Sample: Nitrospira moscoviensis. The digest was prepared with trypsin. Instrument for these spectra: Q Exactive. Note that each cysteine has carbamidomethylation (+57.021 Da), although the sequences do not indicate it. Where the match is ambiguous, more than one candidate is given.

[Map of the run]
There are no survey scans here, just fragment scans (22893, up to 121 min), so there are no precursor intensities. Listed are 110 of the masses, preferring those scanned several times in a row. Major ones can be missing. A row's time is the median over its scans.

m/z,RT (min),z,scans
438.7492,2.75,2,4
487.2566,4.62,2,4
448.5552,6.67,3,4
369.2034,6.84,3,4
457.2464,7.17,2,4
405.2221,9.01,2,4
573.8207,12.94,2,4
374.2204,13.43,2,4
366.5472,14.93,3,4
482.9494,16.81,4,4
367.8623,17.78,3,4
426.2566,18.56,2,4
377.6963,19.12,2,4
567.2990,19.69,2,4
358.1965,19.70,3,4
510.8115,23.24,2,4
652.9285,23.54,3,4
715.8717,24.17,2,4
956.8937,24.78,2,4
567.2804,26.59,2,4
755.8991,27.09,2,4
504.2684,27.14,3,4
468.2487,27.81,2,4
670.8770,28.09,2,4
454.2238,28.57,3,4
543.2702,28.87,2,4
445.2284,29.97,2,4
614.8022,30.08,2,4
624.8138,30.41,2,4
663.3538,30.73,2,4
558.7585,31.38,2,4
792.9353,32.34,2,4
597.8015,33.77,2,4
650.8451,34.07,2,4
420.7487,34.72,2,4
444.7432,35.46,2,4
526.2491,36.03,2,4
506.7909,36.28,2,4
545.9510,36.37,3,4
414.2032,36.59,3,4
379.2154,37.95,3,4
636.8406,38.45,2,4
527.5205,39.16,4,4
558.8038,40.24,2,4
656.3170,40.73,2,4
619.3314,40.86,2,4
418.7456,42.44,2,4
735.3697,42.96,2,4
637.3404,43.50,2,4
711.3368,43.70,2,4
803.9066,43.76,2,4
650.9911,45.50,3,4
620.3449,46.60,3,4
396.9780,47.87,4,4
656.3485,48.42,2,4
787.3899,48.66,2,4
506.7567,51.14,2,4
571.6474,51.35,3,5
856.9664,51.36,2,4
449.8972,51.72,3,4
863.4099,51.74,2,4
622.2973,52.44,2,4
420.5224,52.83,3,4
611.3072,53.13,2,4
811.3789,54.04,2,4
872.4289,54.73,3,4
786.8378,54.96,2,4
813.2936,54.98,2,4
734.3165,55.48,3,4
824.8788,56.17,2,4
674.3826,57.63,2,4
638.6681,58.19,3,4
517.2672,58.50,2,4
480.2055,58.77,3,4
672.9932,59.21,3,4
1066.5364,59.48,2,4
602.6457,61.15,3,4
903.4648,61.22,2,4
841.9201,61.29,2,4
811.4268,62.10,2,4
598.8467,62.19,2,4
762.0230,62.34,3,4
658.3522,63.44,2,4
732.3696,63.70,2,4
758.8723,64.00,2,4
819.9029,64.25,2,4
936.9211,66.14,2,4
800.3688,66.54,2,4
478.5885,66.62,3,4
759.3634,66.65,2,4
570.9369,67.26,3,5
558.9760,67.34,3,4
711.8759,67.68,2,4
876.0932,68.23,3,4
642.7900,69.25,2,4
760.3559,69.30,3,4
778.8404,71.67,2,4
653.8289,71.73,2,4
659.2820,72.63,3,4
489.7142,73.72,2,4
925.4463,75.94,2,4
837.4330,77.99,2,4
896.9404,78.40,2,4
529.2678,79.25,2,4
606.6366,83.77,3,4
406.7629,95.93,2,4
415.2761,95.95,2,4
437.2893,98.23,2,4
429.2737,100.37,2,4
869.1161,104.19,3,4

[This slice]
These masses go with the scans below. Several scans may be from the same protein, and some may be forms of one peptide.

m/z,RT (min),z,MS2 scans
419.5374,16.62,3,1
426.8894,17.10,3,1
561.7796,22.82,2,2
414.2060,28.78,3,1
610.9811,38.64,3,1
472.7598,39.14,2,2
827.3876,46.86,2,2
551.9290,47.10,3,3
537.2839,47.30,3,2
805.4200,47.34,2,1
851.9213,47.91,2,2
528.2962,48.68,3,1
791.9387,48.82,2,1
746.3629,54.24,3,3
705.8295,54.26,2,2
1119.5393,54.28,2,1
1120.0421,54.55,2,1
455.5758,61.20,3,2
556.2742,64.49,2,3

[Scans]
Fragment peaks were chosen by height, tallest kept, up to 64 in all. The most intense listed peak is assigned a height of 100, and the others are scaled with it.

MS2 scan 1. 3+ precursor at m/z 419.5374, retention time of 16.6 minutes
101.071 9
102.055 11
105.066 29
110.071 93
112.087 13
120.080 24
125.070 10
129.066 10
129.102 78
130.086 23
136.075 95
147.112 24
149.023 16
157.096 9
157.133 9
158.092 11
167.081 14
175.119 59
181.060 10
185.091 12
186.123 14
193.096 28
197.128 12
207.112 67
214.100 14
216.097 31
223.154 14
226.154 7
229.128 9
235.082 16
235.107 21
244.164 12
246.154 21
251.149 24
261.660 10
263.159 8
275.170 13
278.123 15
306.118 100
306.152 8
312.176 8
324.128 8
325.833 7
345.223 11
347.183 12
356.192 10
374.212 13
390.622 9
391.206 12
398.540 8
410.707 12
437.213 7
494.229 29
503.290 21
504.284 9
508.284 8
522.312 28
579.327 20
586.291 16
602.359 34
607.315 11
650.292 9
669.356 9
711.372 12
Labelled peaks: {"175.119": "y_1 +R", "246.154": "y_2 +A", "374.212": "y_3 +Q", "650.292": "y_5 +M(ox)E", "251.149": "b_2 +HL", "494.229": "b_4 +NE", "607.315": "b_5 +L", "158.092": "y_1-NH3", "229.128": "y_2-NH3", "586.291": "y_5-CH4SO", "347.183": "b_3-H2O", "223.154": "a_2", "101.071": "imm Q", "102.055": "imm E", "110.071": "imm H", "112.087": "imm R-NH3"}
Best match: HLNELM(ox)EQAR
How sure: very high
From: DUF948 domain-containing protein (NITMOv2_3431, A0A0K2GFT8)

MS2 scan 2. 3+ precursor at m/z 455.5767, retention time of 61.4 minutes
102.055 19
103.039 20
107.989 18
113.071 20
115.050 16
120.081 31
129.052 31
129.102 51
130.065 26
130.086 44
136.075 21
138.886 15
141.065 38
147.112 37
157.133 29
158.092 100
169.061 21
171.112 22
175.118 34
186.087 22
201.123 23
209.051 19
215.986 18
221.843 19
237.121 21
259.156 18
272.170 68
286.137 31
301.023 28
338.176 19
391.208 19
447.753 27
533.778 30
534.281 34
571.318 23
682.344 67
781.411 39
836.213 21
Labelled peaks: {"147.112": "y_1 +K", "682.344": "y_5", "781.411": "y_6 +V", "391.208": "y_6++", "447.753": "y_7++ +I", "533.778": "y_9++ +GD", "186.087": "b_2 +NA", "129.102": "y_1-H2O", "130.086": "y_1-NH3", "130.065": "y_2-NH3++", "169.061": "b_2-NH3", "338.176": "b_4-H2O", "158.092": "a_2", "286.137": "internal-IGD", "102.055": "imm E", "136.075": "imm Y", "534.281": "y_9++ isotope"}
Best match: NAIGDIVSRYEK
How sure: very high
From: Nucleoside diphosphate kinase (ndk, A0A0K2GCA5)

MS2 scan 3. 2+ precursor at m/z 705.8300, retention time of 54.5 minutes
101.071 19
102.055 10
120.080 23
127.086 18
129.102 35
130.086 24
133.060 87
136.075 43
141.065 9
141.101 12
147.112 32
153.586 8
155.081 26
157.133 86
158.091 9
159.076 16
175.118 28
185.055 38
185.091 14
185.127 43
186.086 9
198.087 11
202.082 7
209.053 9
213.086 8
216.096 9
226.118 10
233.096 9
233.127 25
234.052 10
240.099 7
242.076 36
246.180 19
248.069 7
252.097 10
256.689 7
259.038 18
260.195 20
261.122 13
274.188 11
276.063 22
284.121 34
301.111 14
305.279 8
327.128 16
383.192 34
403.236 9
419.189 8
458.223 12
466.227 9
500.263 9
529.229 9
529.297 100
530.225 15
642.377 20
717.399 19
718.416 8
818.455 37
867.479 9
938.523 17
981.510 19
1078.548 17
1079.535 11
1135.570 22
Labelled peaks: {"147.112": "y_1 +K", "260.195": "y_2 +I", "818.455": "y_7", "981.510": "y_8 +Y", "276.063": "b_2 +DC", "129.102": "y_1-H2O", "130.086": "y_1-NH3", "500.263": "y_4-NH3", "248.069": "a_2", "101.071": "imm Q", "102.055": "imm E", "136.075": "imm Y"}
Best match: DCGPYTSLQEIK
How sure: high
From: Trigger factor (tig, A0A0K2G6S9)

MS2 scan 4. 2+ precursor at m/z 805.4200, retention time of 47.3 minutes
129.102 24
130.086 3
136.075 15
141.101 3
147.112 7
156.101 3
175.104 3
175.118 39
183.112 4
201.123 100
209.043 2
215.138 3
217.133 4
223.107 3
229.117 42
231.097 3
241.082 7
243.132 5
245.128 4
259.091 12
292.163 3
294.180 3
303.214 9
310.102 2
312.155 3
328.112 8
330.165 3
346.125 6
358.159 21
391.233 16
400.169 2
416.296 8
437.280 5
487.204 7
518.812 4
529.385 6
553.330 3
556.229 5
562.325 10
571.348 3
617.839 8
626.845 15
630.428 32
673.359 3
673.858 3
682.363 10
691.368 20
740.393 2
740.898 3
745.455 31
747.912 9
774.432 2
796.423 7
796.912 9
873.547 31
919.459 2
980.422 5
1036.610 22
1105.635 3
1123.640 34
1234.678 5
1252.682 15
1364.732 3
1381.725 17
Labelled peaks: {"175.118": "y_1 +R", "303.214": "y_2 +K", "416.296": "y_3 +L", "529.385": "y_4 +I", "630.428": "y_5 +T", "745.455": "y_6 +D", "873.547": "y_7 +K", "437.280": "y_7++", "1036.610": "y_8 +Y", "518.812": "y_8++", "1123.640": "y_9 +S", "562.325": "y_9++", "1252.682": "y_10 +E", "626.845": "y_10++", "1381.725": "y_11 +E", "691.368": "y_11++", "747.912": "y_12++ +I", "229.117": "b_2 +DI", "358.159": "b_3 +E", "487.204": "b_4 +E", "980.422": "b_8", "1105.635": "y_9-H2O", "1234.678": "y_10-H2O", "617.839": "y_10-H2O++", "682.363": "y_11-H2O++", "556.229": "b_5-H2O", "201.123": "a_2", "330.165": "a_3", "796.423": "precursor-H2O++", "796.912": "precursor-NH3++", "215.138": "internal-TI", "231.097": "internal-EE-CO", "241.082": "internal-EE-H2O", "243.132": "internal-IE", "259.091": "internal-EE", "292.163": "internal-YK", "328.112": "internal-EES-H2O", "346.125": "internal-EES", "136.075": "imm Y"}
Best match: DIEESYKDTILKR
How sure: very high
From: Trigger factor (tig, A0A0K2G6S9)

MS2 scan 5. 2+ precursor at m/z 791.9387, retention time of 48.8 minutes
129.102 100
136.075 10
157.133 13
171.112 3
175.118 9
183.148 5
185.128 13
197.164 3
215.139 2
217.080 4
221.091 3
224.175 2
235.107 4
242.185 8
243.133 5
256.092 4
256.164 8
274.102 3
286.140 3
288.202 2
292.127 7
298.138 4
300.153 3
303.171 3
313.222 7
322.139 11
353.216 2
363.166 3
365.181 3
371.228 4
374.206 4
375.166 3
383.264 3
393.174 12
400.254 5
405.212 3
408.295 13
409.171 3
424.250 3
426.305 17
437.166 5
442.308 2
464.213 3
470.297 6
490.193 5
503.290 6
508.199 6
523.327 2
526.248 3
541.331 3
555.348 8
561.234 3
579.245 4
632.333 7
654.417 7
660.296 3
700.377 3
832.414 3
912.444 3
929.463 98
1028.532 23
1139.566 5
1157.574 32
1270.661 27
Labelled peaks: {"175.118": "y_1 +R", "503.290": "y_4 +VTQ", "632.333": "y_5 +E", "832.414": "y_7 +AE", "929.463": "y_8 +P", "1028.532": "y_9 +V", "1157.574": "y_10 +E", "1270.661": "y_11 +I", "185.128": "b_2 +AL", "313.222": "b_3 +K", "426.305": "b_4 +I", "555.348": "b_5 +E", "654.417": "b_6 +V", "912.444": "y_8-NH3", "1139.566": "y_10-H2O", "408.295": "b_4-H2O", "157.133": "a_2", "215.139": "internal-IE-CO", "242.185": "internal-LK", "243.133": "internal-IE", "298.138": "internal-PAE", "353.216": "internal-KIE-H2O", "371.228": "internal-KIE", "470.297": "internal-KIEV", "526.248": "internal-PAEEV"}
Best match: ALKIEVPAEEVTQR
How sure: very high
From: Trigger factor (tig, A0A0K2G6S9)

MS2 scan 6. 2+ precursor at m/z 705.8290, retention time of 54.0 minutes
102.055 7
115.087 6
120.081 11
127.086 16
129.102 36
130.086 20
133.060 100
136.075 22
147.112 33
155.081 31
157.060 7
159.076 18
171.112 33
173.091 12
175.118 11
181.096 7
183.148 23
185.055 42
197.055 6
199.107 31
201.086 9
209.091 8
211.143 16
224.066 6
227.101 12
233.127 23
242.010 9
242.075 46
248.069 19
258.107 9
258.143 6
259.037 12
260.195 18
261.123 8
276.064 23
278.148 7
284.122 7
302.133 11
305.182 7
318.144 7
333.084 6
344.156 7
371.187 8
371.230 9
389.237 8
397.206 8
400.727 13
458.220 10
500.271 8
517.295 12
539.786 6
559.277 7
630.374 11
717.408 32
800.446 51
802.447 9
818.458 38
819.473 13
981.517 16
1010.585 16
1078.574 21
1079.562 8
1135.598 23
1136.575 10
Same precursor as scan 3 and at about the same time. The peaks in common include scan 3's b_2, y_1, y_2, y_7 and y_8.
Labelled peaks: {"147.112": "y_1 +K", "260.195": "y_2 +I", "389.237": "y_3 +E", "517.295": "y_4 +Q", "630.374": "y_5 +L", "717.408": "y_6 +S", "818.458": "y_7 +T", "981.517": "y_8 +Y", "1078.574": "y_9 +P", "539.786": "y_9++", "1135.598": "y_10 +G", "276.064": "b_2 +DC", "333.084": "b_3 +G", "129.102": "y_1-H2O", "130.086": "y_1-NH3", "371.230": "y_3-H2O", "500.271": "y_4-NH3", "800.446": "y_7-H2O", "400.727": "y_7-H2O++", "248.069": "a_2", "318.144": "internal-GPY", "371.187": "internal-LQE", "458.220": "internal-SLQE", "102.055": "imm E", "136.075": "imm Y"}
Best match: DCGPYTSLQEIK
How sure: very high
From: Trigger factor (tig, A0A0K2G6S9)

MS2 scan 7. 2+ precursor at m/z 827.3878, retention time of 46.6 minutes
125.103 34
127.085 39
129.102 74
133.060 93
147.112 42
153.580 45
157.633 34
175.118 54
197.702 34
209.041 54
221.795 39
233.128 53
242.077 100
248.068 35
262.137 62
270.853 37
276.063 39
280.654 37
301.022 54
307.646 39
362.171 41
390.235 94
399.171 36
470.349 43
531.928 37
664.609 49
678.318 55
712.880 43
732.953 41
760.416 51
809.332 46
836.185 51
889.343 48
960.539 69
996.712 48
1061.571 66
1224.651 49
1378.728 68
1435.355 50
Against scan 3, this peptide measures about 243.12 Da heavier. Shared peaks include scan 3's b_2 and y_1. Moved by the same mass: that scan's y_7 to 1061.571 (y_9 here), y_8 to 1224.651 (y_10 here).
Labelled peaks: {"147.112": "y_1 +K", "262.137": "y_2 +D", "390.235": "y_3 +K", "760.416": "y_6 +QEI", "960.539": "y_8 +SL", "1061.571": "y_9 +T", "1224.651": "y_10 +Y", "1378.728": "y_12 +GP", "276.063": "b_2 +DC", "129.102": "y_1-H2O", "248.068": "a_2", "362.171": "internal-PYT"}
Best match: DCGPYTSLQEIKDK
How sure: very high
From: Trigger factor (tig, A0A0K2G6S9)

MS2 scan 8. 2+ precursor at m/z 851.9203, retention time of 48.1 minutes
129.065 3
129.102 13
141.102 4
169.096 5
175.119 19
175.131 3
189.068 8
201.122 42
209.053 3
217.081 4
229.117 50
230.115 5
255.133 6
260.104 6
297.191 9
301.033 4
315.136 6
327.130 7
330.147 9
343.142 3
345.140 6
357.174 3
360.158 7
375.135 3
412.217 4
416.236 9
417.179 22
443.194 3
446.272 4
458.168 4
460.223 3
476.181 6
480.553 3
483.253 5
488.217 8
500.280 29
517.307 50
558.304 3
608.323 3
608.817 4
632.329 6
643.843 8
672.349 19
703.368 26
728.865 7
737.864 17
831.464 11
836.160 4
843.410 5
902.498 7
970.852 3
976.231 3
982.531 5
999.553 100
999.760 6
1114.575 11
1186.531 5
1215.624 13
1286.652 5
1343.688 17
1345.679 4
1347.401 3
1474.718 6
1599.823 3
Labelled peaks: {"175.119": "y_1 +R", "446.272": "y_4 +GTI", "517.307": "y_5 +A", "632.329": "y_6 +D", "703.368": "y_7 +A", "831.464": "y_8 +K", "416.236": "y_8++", "902.498": "y_9 +A", "999.553": "y_10 +P", "500.280": "y_10++", "1114.575": "y_11 +D", "1215.624": "y_12 +T", "608.323": "y_12++", "1286.652": "y_13 +A", "643.843": "y_13++", "1343.688": "y_14 +G", "672.349": "y_14++", "1474.718": "y_15 +M", "737.864": "y_15++", "229.117": "b_2 +DL", "360.158": "b_3 +M", "417.179": "b_4 +G", "488.217": "b_5 +A", "1186.531": "b_12", "982.531": "y_10-NH3", "728.865": "y_15-H2O++", "201.122": "a_2", "460.223": "a_5", "843.410": "precursor-NH3++", "129.065": "internal-GA", "141.102": "internal-PA-CO", "169.096": "internal-PA", "189.068": "internal-MG", "217.081": "internal-TD", "260.104": "internal-MGA", "297.191": "internal-PAK", "345.140": "internal-GATD", "412.217": "internal-DPAK", "483.253": "internal-PAKAD"}
Best match: DLMGATDPAKADAGTIR
How sure: very high
From: Nucleoside diphosphate kinase (ndk, A0A0K2GCA5)

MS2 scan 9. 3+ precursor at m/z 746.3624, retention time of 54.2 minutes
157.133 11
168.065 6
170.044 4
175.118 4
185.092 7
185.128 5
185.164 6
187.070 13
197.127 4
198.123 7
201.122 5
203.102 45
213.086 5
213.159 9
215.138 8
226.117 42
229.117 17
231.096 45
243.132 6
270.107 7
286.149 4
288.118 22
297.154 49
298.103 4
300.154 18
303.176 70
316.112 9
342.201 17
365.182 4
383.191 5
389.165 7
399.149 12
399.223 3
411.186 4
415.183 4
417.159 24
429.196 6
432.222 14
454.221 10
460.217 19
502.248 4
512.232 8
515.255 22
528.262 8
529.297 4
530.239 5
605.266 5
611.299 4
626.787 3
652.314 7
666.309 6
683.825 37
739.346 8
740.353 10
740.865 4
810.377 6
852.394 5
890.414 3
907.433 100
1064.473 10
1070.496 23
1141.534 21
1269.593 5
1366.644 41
Labelled peaks: {"175.118": "y_1 +R", "303.176": "y_2 +Q", "515.255": "y_4 +PD", "652.314": "y_5 +H", "739.346": "y_6 +S", "810.377": "y_7 +A", "907.433": "y_8 +P", "454.221": "y_8++", "1070.496": "y_9 +Y", "1141.534": "y_10 +A", "1269.593": "y_11 +Q", "1366.644": "y_12 +P", "683.825": "y_12++", "231.096": "b_2 +TE", "288.118": "b_3 +G", "417.159": "b_4 +E", "530.239": "b_5 +I", "286.149": "y_2-NH3", "890.414": "y_8-NH3", "626.787": "y_11-NH3++", "213.086": "b_2-H2O", "270.107": "b_3-H2O", "399.149": "b_4-H2O", "512.232": "b_5-H2O", "611.299": "b_6-H2O", "203.102": "a_2", "389.165": "a_4", "502.248": "a_5", "740.353": "precursor-H2O+++", "185.164": "internal-IV-CO", "187.070": "internal-EG", "198.123": "internal-PQ-CO", "201.122": "internal-VE-CO", "213.159": "internal-IV", "215.138": "internal-EI-CO", "226.117": "internal-PQ", "229.117": "internal-VE", "243.132": "internal-EI", "297.154": "internal-PQA", "298.103": "internal-EGE-H2O", "300.154": "internal-GEI", "316.112": "internal-EGE", "342.201": "internal-EIV", "399.223": "internal-GEIV", "429.196": "internal-EGEI", "460.217": "internal-PQAY", "605.266": "internal-PASHPD"}
Best match: TEGEIVEIPQAYPASHPDQR
How sure: very high
From: Trigger factor (tig, A0A0K2G6S9)

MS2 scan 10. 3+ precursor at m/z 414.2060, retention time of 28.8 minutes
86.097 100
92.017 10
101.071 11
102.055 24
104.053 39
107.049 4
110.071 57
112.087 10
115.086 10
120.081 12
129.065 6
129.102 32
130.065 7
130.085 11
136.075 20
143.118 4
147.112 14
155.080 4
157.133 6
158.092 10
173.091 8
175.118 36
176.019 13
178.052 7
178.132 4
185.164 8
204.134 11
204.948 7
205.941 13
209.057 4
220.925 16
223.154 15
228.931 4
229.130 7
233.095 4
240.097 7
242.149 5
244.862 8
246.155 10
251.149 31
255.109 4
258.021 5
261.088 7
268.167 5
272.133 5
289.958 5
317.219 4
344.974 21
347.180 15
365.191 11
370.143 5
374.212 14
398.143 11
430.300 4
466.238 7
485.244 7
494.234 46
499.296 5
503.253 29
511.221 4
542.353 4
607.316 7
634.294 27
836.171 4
Against scan 1, this peptide measures about 15.99 Da lighter. Shared peaks include that scan's b_2, b_4, b_5, y_1, y_2 and y_3. Moved by the same mass: scan 1's y_5 to 634.294.
Labelled peaks: {"175.118": "y_1 +R", "246.155": "y_2 +A", "374.212": "y_3 +Q", "503.253": "y_4 +E", "634.294": "y_5 +M", "251.149": "b_2 +HL", "365.191": "b_3 +N", "494.234": "b_4 +E", "607.316": "b_5 +L", "158.092": "y_1-NH3", "229.130": "y_2-NH3", "485.244": "y_4-H2O", "347.180": "b_3-H2O", "223.154": "a_2", "466.238": "a_4", "233.095": "internal-ME-CO", "261.088": "internal-ME", "86.097": "imm L/I", "101.071": "imm Q", "102.055": "imm E", "104.053": "imm M", "110.071": "imm H", "112.087": "imm R-NH3"}
Best match: HLNELMEQAR
How sure: very high
From: DUF948 domain-containing protein (NITMOv2_3431, A0A0K2GFT8)

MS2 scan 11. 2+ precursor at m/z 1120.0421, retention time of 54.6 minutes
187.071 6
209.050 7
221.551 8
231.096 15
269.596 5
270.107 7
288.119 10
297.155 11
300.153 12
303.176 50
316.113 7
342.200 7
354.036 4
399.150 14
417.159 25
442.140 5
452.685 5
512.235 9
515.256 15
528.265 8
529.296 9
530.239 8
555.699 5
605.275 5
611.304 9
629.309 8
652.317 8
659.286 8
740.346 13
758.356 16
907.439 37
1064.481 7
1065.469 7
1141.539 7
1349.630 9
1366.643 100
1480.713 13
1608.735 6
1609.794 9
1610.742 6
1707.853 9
Labelled peaks: {"303.176": "y_2 +QR", "515.256": "y_4 +PD", "652.317": "y_5 +H", "907.439": "y_8 +PAS", "1141.539": "y_10 +AY", "1366.643": "y_12 +PQ", "1707.853": "y_15 +VEI", "231.096": "b_2 +TE", "288.119": "b_3 +G", "417.159": "b_4 +E", "530.239": "b_5 +I", "629.309": "b_6 +V", "758.356": "b_7 +E", "1349.630": "y_12-NH3", "270.107": "b_3-H2O", "399.150": "b_4-H2O", "512.235": "b_5-H2O", "611.304": "b_6-H2O", "740.346": "b_7-H2O", "1480.713": "b_14-H2O", "187.071": "internal-EG", "297.155": "internal-PQA", "300.153": "internal-GEI", "316.113": "internal-EGE", "342.200": "internal-EIV"}
Best match: TEGEIVEIPQAYPASHPDQR with an M+2 precursor
How sure: very high
From: Trigger factor (tig, A0A0K2G6S9)

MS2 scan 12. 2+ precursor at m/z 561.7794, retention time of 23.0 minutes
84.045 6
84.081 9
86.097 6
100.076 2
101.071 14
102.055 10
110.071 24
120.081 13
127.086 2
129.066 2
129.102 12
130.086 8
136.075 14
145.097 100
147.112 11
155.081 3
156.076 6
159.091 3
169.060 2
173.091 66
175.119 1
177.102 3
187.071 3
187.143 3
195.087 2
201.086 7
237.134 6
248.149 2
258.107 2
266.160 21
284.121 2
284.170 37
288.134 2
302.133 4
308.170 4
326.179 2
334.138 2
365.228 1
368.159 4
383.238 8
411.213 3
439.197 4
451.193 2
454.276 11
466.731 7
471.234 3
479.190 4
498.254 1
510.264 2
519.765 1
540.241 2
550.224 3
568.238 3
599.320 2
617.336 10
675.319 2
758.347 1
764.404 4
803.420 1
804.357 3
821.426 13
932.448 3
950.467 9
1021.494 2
Labelled peaks: {"147.112": "y_1 +K", "284.170": "y_2 +H", "383.238": "y_3 +V", "454.276": "y_4 +A", "617.336": "y_5 +Y", "764.404": "y_6 +F", "821.426": "y_7 +G", "411.213": "y_7++", "950.467": "y_8 +E", "173.091": "b_2 +TA", "302.133": "b_3 +E", "129.102": "y_1-H2O", "130.086": "y_1-NH3", "266.160": "y_2-H2O", "365.228": "y_3-H2O", "466.731": "y_8-H2O++", "155.081": "b_2-H2O", "284.121": "b_3-H2O", "145.097": "a_2", "169.060": "internal-EG-H2O", "187.071": "internal-EG", "201.086": "internal-AE", "237.134": "internal-VH", "258.107": "internal-AEG", "308.170": "internal-AVH", "334.138": "internal-EGF", "368.159": "internal-GFY", "439.197": "internal-GFYA", "471.234": "internal-YAVH", "84.045": "imm E-H2O", "84.081": "imm K-NH3", "102.055": "imm E", "110.071": "imm H", "120.081": "imm F", "136.075": "imm Y"}
Best match: TAEGFYAVHK
How sure: very high
From: Nucleoside diphosphate kinase (ndk, A0A0K2GCA5)

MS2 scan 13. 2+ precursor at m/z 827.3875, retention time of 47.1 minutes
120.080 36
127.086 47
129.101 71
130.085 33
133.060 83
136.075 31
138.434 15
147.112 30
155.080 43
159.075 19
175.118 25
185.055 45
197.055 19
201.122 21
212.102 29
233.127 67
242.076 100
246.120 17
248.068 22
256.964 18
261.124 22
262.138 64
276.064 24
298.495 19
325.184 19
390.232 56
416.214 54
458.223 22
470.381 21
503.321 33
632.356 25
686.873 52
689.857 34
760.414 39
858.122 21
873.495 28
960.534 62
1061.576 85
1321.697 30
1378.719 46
Same precursor as scan 7 and at about the same time. Shared peaks include that scan's b_2, y_1, y_2, y_3, y_6, y_8, y_9 and y_12.
Labelled peaks: {"147.112": "y_1 +K", "262.138": "y_2 +D", "390.232": "y_3 +K", "503.321": "y_4 +I", "632.356": "y_5 +E", "760.414": "y_6 +Q", "873.495": "y_7 +L", "960.534": "y_8 +S", "1061.576": "y_9 +T", "1321.697": "y_11 +PY", "1378.719": "y_12 +G", "689.857": "y_12++", "276.064": "b_2 +DC", "129.101": "y_1-H2O", "130.085": "y_1-NH3", "248.068": "a_2", "127.086": "internal-GP-CO", "155.080": "internal-GP", "201.122": "internal-SL", "233.127": "internal-PY-CO", "261.124": "internal-PY", "458.223": "internal-SLQE", "136.075": "imm Y"}
Best match: DCGPYTSLQEIKDK
How sure: very high
From: Trigger factor (tig, A0A0K2G6S9)

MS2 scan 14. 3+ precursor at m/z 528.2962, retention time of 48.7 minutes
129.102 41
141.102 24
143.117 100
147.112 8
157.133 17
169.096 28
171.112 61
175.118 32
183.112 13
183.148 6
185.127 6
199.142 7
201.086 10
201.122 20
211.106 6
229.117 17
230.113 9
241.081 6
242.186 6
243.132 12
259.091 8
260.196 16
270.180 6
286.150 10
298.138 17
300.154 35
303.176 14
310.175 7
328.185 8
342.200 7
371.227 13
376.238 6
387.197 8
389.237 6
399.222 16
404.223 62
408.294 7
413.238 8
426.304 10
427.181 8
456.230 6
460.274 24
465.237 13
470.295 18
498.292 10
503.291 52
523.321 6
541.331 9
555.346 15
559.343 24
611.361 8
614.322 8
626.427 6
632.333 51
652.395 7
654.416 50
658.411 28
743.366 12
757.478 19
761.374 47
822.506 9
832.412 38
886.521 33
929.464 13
The same neutral mass as scan 5, at another charge and at about the same time. Shared peaks include that scan's b_4, b_5, b_6, y_1, y_4, y_5, y_7 and y_8.
Labelled peaks: {"175.118": "y_1 +R", "303.176": "y_2 +Q", "404.223": "y_3 +T", "503.291": "y_4 +V", "632.333": "y_5 +E", "761.374": "y_6 +E", "832.412": "y_7 +A", "929.464": "y_8 +P", "465.237": "y_8++", "185.127": "b_2 +AL", "426.304": "b_4 +KI", "555.346": "b_5 +E", "654.416": "b_6 +V", "376.238": "b_7++ +P", "822.506": "b_8 +A", "286.150": "y_2-NH3", "387.197": "y_3-NH3", "614.322": "y_5-H2O", "743.366": "y_6-H2O", "456.230": "y_8-H2O++", "408.294": "b_4-H2O", "157.133": "a_2", "141.102": "internal-PA-CO", "169.096": "internal-PA", "183.112": "internal-VT-H2O", "201.086": "internal-AE", "201.122": "internal-VT", "211.106": "internal-EV-H2O", "229.117": "internal-EV", "230.113": "internal-TQ", "241.081": "internal-EE-H2O", "242.186": "internal-LK", "243.132": "internal-IE", "259.091": "internal-EE", "298.138": "internal-PAE", "342.200": "internal-IEV", "371.227": "internal-KIE", "427.181": "internal-PAEE", "470.295": "internal-KIEV"}
Best match: ALKIEVPAEEVTQR
How sure: very high
From: Trigger factor (tig, A0A0K2G6S9)
Likely interfering peptide: AVEVVVAELK (2+, m/z 528.82): y_1 147.112, b_2 171.112, y_2 260.196, b_3 300.154, y_3 389.237, b_4 399.222, y_4 460.274, b_5 498.292, y_5 559.343, y_6 658.411, y_7 757.478, y_8 886.521

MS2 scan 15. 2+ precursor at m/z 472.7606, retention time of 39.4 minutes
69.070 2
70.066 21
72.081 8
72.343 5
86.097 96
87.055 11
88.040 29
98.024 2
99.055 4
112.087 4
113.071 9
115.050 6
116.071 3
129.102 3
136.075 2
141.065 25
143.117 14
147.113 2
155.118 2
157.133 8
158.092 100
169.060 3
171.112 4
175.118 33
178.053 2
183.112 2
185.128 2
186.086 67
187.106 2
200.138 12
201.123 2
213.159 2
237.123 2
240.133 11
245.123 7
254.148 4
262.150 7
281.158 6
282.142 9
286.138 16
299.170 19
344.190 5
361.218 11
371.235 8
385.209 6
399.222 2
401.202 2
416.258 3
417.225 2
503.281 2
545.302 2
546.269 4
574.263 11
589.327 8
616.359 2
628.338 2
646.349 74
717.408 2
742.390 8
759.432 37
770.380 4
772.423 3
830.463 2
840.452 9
Compared with scan 2, the neutral mass is about 420.20 Da lighter. The peaks in common include that scan's b_2. Moved by the same mass: that scan's y_5 to 262.150 (y_2 here), y_6 to 361.218 (y_3 here).
Labelled peaks: {"175.118": "y_1 +R", "262.150": "y_2 +S", "361.218": "y_3 +V", "589.327": "y_5 +DI", "646.349": "y_6 +G", "759.432": "y_7 +I", "830.463": "y_8 +A", "186.086": "b_2 +NA", "299.170": "b_3 +I", "245.123": "y_2-NH3", "344.190": "y_3-NH3", "628.338": "y_6-H2O", "169.060": "b_2-NH3", "281.158": "b_3-H2O", "282.142": "b_3-NH3", "87.055": "a_1", "158.092": "a_2", "143.117": "internal-IG-CO", "157.133": "internal-AI-CO", "171.112": "internal-IG", "185.128": "internal-AI", "187.106": "internal-VS", "213.159": "internal-IV", "286.138": "internal-IGD", "385.209": "internal-GDIV", "399.222": "internal-IGDI", "72.081": "imm V", "86.097": "imm L/I", "88.040": "imm D", "112.087": "imm R-NH3"}
Best match: NAIGDIVSR
How sure: very high
From: Nucleoside diphosphate kinase (ndk, A0A0K2GCA5)

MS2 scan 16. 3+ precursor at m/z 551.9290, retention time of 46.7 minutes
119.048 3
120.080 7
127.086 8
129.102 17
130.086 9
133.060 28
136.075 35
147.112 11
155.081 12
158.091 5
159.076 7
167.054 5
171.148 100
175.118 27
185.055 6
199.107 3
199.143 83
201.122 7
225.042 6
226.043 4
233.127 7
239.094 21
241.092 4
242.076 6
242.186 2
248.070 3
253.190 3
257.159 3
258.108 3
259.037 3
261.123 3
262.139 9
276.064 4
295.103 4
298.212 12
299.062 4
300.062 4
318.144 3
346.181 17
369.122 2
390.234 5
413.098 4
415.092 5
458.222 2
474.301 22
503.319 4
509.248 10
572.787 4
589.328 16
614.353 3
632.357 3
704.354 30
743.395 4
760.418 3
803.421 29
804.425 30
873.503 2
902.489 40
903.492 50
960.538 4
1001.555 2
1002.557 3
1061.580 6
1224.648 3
Same neutral mass as scan 7, in a different charge state and at about the same time. Recurring here: that scan's b_2, y_1, y_2, y_3, y_6, y_8, y_9 and y_10.
Labelled peaks: {"147.112": "y_1 +K", "262.139": "y_2 +D", "390.234": "y_3 +K", "503.319": "y_4 +I", "632.357": "y_5 +E", "760.418": "y_6 +Q", "873.503": "y_7 +L", "960.538": "y_8 +S", "1061.580": "y_9 +T", "1224.648": "y_10 +Y", "276.064": "b_2 +DC", "129.102": "y_1-H2O", "130.086": "y_1-NH3", "614.353": "y_5-H2O", "743.395": "y_6-NH3", "248.070": "a_2", "136.075": "imm Y"}
Best match: DCGPYTSLQEIKDK
How sure: high
From: Trigger factor (tig, A0A0K2G6S9)
Likely interfering peptide: VVVVDDSLVR (2+, m/z 550.82): y_1 175.118, b_2 199.143, b_3 298.212, y_4 474.301, y_5 589.328, y_6 704.354, y_7 803.421, y_8 902.489, y_9 1001.555

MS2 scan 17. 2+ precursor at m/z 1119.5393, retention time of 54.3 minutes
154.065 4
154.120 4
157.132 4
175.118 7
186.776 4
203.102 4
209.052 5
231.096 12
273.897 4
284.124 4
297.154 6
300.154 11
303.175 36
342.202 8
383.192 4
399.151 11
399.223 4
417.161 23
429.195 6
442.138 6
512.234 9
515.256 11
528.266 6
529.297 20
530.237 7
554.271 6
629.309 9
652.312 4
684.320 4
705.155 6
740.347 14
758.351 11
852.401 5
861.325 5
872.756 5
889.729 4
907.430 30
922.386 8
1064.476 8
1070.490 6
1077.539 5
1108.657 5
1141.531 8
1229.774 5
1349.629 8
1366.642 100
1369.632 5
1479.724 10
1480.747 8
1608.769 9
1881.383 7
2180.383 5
Labelled peaks: {"175.118": "y_1 +R", "303.175": "y_2 +Q", "515.256": "y_4 +PD", "652.312": "y_5 +H", "907.430": "y_8 +PAS", "1070.490": "y_9 +Y", "1141.531": "y_10 +A", "1366.642": "y_12 +PQ", "1479.724": "y_13 +I", "1608.769": "y_14 +E", "231.096": "b_2 +TE", "417.161": "b_4 +GE", "530.237": "b_5 +I", "629.309": "b_6 +V", "758.351": "b_7 +E", "1349.629": "y_12-NH3", "399.151": "b_4-H2O", "512.234": "b_5-H2O", "740.347": "b_7-H2O", "203.102": "a_2", "297.154": "internal-PQA", "300.154": "internal-GEI", "342.202": "internal-EIV", "399.223": "internal-GEIV", "429.195": "internal-EGEI"}
Best match: TEGEIVEIPQAYPASHPDQR with an M+1 precursor
How sure: very high
From: Trigger factor (tig, A0A0K2G6S9)

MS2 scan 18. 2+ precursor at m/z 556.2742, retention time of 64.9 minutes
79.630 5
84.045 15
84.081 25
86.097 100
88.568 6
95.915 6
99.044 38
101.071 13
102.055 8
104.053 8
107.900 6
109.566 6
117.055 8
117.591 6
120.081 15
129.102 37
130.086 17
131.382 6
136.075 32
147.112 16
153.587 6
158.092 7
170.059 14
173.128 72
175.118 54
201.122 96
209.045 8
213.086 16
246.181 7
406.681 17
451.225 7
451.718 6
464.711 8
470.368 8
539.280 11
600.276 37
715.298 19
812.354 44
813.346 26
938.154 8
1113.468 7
Labelled peaks: {"175.118": "y_1 +R", "600.276": "y_4 +FYD", "715.298": "y_5 +D", "812.354": "y_6 +P", "406.681": "y_6++", "201.122": "b_2 +SL", "158.092": "y_1-NH3", "173.128": "a_2", "213.086": "internal-PD", "86.097": "imm L/I", "120.081": "imm F", "136.075": "imm Y"}
Best match: SLVPDFYDR
How sure: very high
From: Trigger factor (tig, A0A0K2G6S9)

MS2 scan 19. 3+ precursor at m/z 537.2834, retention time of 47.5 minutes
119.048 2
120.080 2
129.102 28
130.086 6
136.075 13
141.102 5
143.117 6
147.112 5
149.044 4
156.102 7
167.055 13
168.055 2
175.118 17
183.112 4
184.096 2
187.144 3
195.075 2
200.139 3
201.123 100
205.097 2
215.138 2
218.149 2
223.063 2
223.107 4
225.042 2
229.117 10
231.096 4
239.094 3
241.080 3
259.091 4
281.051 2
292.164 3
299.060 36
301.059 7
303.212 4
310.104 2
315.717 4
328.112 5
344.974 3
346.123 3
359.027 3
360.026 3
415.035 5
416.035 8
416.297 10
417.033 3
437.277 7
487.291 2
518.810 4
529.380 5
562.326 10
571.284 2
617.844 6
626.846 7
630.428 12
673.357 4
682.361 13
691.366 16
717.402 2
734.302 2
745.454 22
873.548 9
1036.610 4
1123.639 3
The same neutral mass as scan 4, at another charge and at about the same time. The peaks in common include scan 4's y_7, y_7++, y_8, y_8++, y_9, y_9++, y_10++ and y_11++.
Labelled peaks: {"175.118": "y_1 +R", "303.212": "y_2 +K", "416.297": "y_3 +L", "529.380": "y_4 +I", "630.428": "y_5 +T", "315.717": "y_5++", "745.454": "y_6 +D", "873.548": "y_7 +K", "437.277": "y_7++", "1036.610": "y_8 +Y", "518.810": "y_8++", "1123.639": "y_9 +S", "562.326": "y_9++", "626.846": "y_10++ +E", "691.366": "y_11++ +E", "229.117": "b_2 +DI", "200.139": "y_3-NH3++", "617.844": "y_10-H2O++", "682.361": "y_11-H2O++", "201.123": "a_2", "187.144": "internal-TI-CO", "215.138": "internal-TI", "231.096": "internal-EE-CO", "241.080": "internal-EE-H2O", "259.091": "internal-EE", "292.164": "internal-YK", "328.112": "internal-EES-H2O", "346.123": "internal-EES", "136.075": "imm Y"}
Best match: DIEESYKDTILKR
How sure: very high
From: Trigger factor (tig, A0A0K2G6S9)

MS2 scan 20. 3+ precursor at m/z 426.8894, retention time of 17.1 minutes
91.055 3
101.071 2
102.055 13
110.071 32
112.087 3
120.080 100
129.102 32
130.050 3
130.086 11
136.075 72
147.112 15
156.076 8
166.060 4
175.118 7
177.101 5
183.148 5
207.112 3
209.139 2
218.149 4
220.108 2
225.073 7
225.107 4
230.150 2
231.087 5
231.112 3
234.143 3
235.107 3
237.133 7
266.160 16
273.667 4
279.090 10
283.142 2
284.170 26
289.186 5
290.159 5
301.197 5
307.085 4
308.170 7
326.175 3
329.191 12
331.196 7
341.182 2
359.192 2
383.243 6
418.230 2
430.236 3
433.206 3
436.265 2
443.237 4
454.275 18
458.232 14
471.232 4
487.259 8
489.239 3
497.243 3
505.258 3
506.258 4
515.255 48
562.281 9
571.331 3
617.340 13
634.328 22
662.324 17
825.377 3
Against scan 12, this peptide measures about 156.10 Da heavier. Shared peaks include that scan's y_1, y_2, y_3, y_4 and y_5. Shifted by that mass: that scan's b_2 to 329.191 (b_3 here), b_3 to 458.232 (b_4 here).
Labelled peaks: {"147.112": "y_1 +K", "284.170": "y_2 +H", "383.243": "y_3 +V", "454.275": "y_4 +A", "617.340": "y_5 +Y", "329.191": "b_3 +RTA", "458.232": "b_4 +E", "515.255": "b_5 +G", "662.324": "b_6 +F", "129.102": "y_1-H2O", "130.086": "y_1-NH3", "266.160": "y_2-H2O", "436.265": "y_4-H2O", "497.243": "b_5-H2O", "489.239": "b_9-H2O++", "301.197": "a_3", "430.236": "a_4", "487.259": "a_5", "634.328": "a_6", "207.112": "internal-YA-CO", "209.139": "internal-VH-CO", "235.107": "internal-YA", "237.133": "internal-VH", "308.170": "internal-AVH", "471.232": "internal-YAVH", "102.055": "imm E", "110.071": "imm H", "112.087": "imm R-NH3", "120.080": "imm F", "136.075": "imm Y"}
Best match: RTAEGFYAVHK
How sure: very high
From: Nucleoside diphosphate kinase (ndk, A0A0K2GCA5)

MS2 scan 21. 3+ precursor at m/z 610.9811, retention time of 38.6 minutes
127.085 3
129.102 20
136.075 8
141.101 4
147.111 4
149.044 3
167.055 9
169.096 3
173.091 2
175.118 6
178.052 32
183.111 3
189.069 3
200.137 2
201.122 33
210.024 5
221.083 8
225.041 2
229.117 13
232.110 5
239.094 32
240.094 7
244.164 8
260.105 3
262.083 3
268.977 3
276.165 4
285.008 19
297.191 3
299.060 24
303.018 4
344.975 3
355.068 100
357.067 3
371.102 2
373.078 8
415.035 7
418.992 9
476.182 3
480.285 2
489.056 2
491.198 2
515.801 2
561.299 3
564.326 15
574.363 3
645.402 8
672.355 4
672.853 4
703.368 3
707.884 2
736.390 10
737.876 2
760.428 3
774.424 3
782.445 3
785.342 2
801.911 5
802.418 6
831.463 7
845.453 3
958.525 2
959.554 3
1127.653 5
Relative to scan 8, the neutral mass is about 128.10 Da heavier. The peaks in common include that scan's b_2. Shifted by that mass: scan 8's y_4 to 574.363 (y_5 here), y_5 to 645.402 (y_6 here), y_6 to 760.428 (y_7 here), y_7 to 831.463 (y_8 here), y_8 to 959.554 (y_9 here).
Labelled peaks: {"147.111": "y_1 +K", "574.363": "y_5", "645.402": "y_6 +A", "760.428": "y_7 +D", "831.463": "y_8 +A", "959.554": "y_9 +K", "480.285": "y_9++", "515.801": "y_10++ +A", "1127.653": "y_11 +P", "564.326": "y_11++", "672.355": "y_13++ +TD", "707.884": "y_14++ +A", "736.390": "y_15++ +G", "801.911": "y_16++ +M", "229.117": "b_2 +DL", "129.102": "y_1-H2O", "200.137": "y_3-NH3++", "201.122": "a_2", "260.105": "internal-MGA", "297.191": "internal-PAK", "672.853": "y_13++ isotope", "802.418": "y_16++ isotope"}
Best match: DLMGATDPAKADAGTIRK
How sure: very high
From: Nucleoside diphosphate kinase (ndk, A0A0K2GCA5)

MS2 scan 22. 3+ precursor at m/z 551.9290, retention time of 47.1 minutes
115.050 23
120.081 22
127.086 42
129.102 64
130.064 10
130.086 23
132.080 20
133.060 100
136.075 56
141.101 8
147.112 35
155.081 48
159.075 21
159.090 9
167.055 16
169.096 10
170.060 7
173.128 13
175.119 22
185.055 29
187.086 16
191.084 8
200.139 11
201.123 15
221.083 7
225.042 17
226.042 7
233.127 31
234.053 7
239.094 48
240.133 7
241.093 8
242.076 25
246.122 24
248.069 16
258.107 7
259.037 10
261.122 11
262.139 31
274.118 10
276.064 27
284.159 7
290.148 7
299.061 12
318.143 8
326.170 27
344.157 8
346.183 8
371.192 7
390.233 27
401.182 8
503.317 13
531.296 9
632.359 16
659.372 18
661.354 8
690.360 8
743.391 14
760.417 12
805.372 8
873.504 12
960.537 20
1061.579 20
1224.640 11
The same precursor as scan 16 and at about the same time. The peaks in common include that scan's y_3, y_4, y_5, y_6, y_7, y_8, y_9 and y_10.
Labelled peaks: {"147.112": "y_1 +K", "262.139": "y_2 +D", "390.233": "y_3 +K", "503.317": "y_4 +I", "632.359": "y_5 +E", "760.417": "y_6 +Q", "873.504": "y_7 +L", "960.537": "y_8 +S", "1061.579": "y_9 +T", "531.296": "y_9++", "1224.640": "y_10 +Y", "661.354": "y_11++ +P", "276.064": "b_2 +DC", "129.102": "y_1-H2O", "130.086": "y_1-NH3", "743.391": "y_6-NH3", "248.069": "a_2", "318.143": "internal-GPY", "371.192": "internal-LQE", "136.075": "imm Y"}
Best match: DCGPYTSLQEIKDK
How sure: very high
From: Trigger factor (tig, A0A0K2G6S9)

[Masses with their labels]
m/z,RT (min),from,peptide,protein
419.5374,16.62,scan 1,HLNELM(ox)EQAR,DUF948 domain-containing protein (A0A0K2GFT8)
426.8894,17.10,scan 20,RTAEGFYAVHK,ndk
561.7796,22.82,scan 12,TAEGFYAVHK,ndk
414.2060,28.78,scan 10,HLNELMEQAR,DUF948 domain-containing protein (A0A0K2GFT8)
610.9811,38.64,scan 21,DLMGATDPAKADAGTIRK,ndk
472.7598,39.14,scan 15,NAIGDIVSR,ndk
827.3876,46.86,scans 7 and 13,DCGPYTSLQEIKDK,tig
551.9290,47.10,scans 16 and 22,DCGPYTSLQEIKDK,tig
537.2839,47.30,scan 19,DIEESYKDTILKR,tig
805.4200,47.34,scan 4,DIEESYKDTILKR,tig
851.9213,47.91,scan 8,DLMGATDPAKADAGTIR,ndk
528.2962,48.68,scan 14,ALKIEVPAEEVTQR,tig
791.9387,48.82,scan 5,ALKIEVPAEEVTQR,tig
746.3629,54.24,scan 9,TEGEIVEIPQAYPASHPDQR,tig
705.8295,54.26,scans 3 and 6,DCGPYTSLQEIK,tig
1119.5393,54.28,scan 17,TEGEIVEIPQAYPASHPDQR with an M+1 precursor,tig
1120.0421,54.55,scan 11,TEGEIVEIPQAYPASHPDQR with an M+2 precursor,tig
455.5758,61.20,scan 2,NAIGDIVSRYEK,ndk
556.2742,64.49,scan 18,SLVPDFYDR,tig

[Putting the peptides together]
- Scans 2, 8, 12, 15, 20 and 21: 6 peptides of Nucleoside diphosphate kinase (ndk, A0A0K2GCA5). These scans cover residues 17-28, 44-54 and 87-104 of its 139 residues.
- Scans 3, 4, 5, 6, 7, 9, 11, 13, 14, 16, 17, 18, 19 and 22: 6 peptides of Trigger factor (tig, A0A0K2G6S9). These scans cover residues 16-29, 71-79, 217-236, 266-279 and 291-303 of its 440 residues.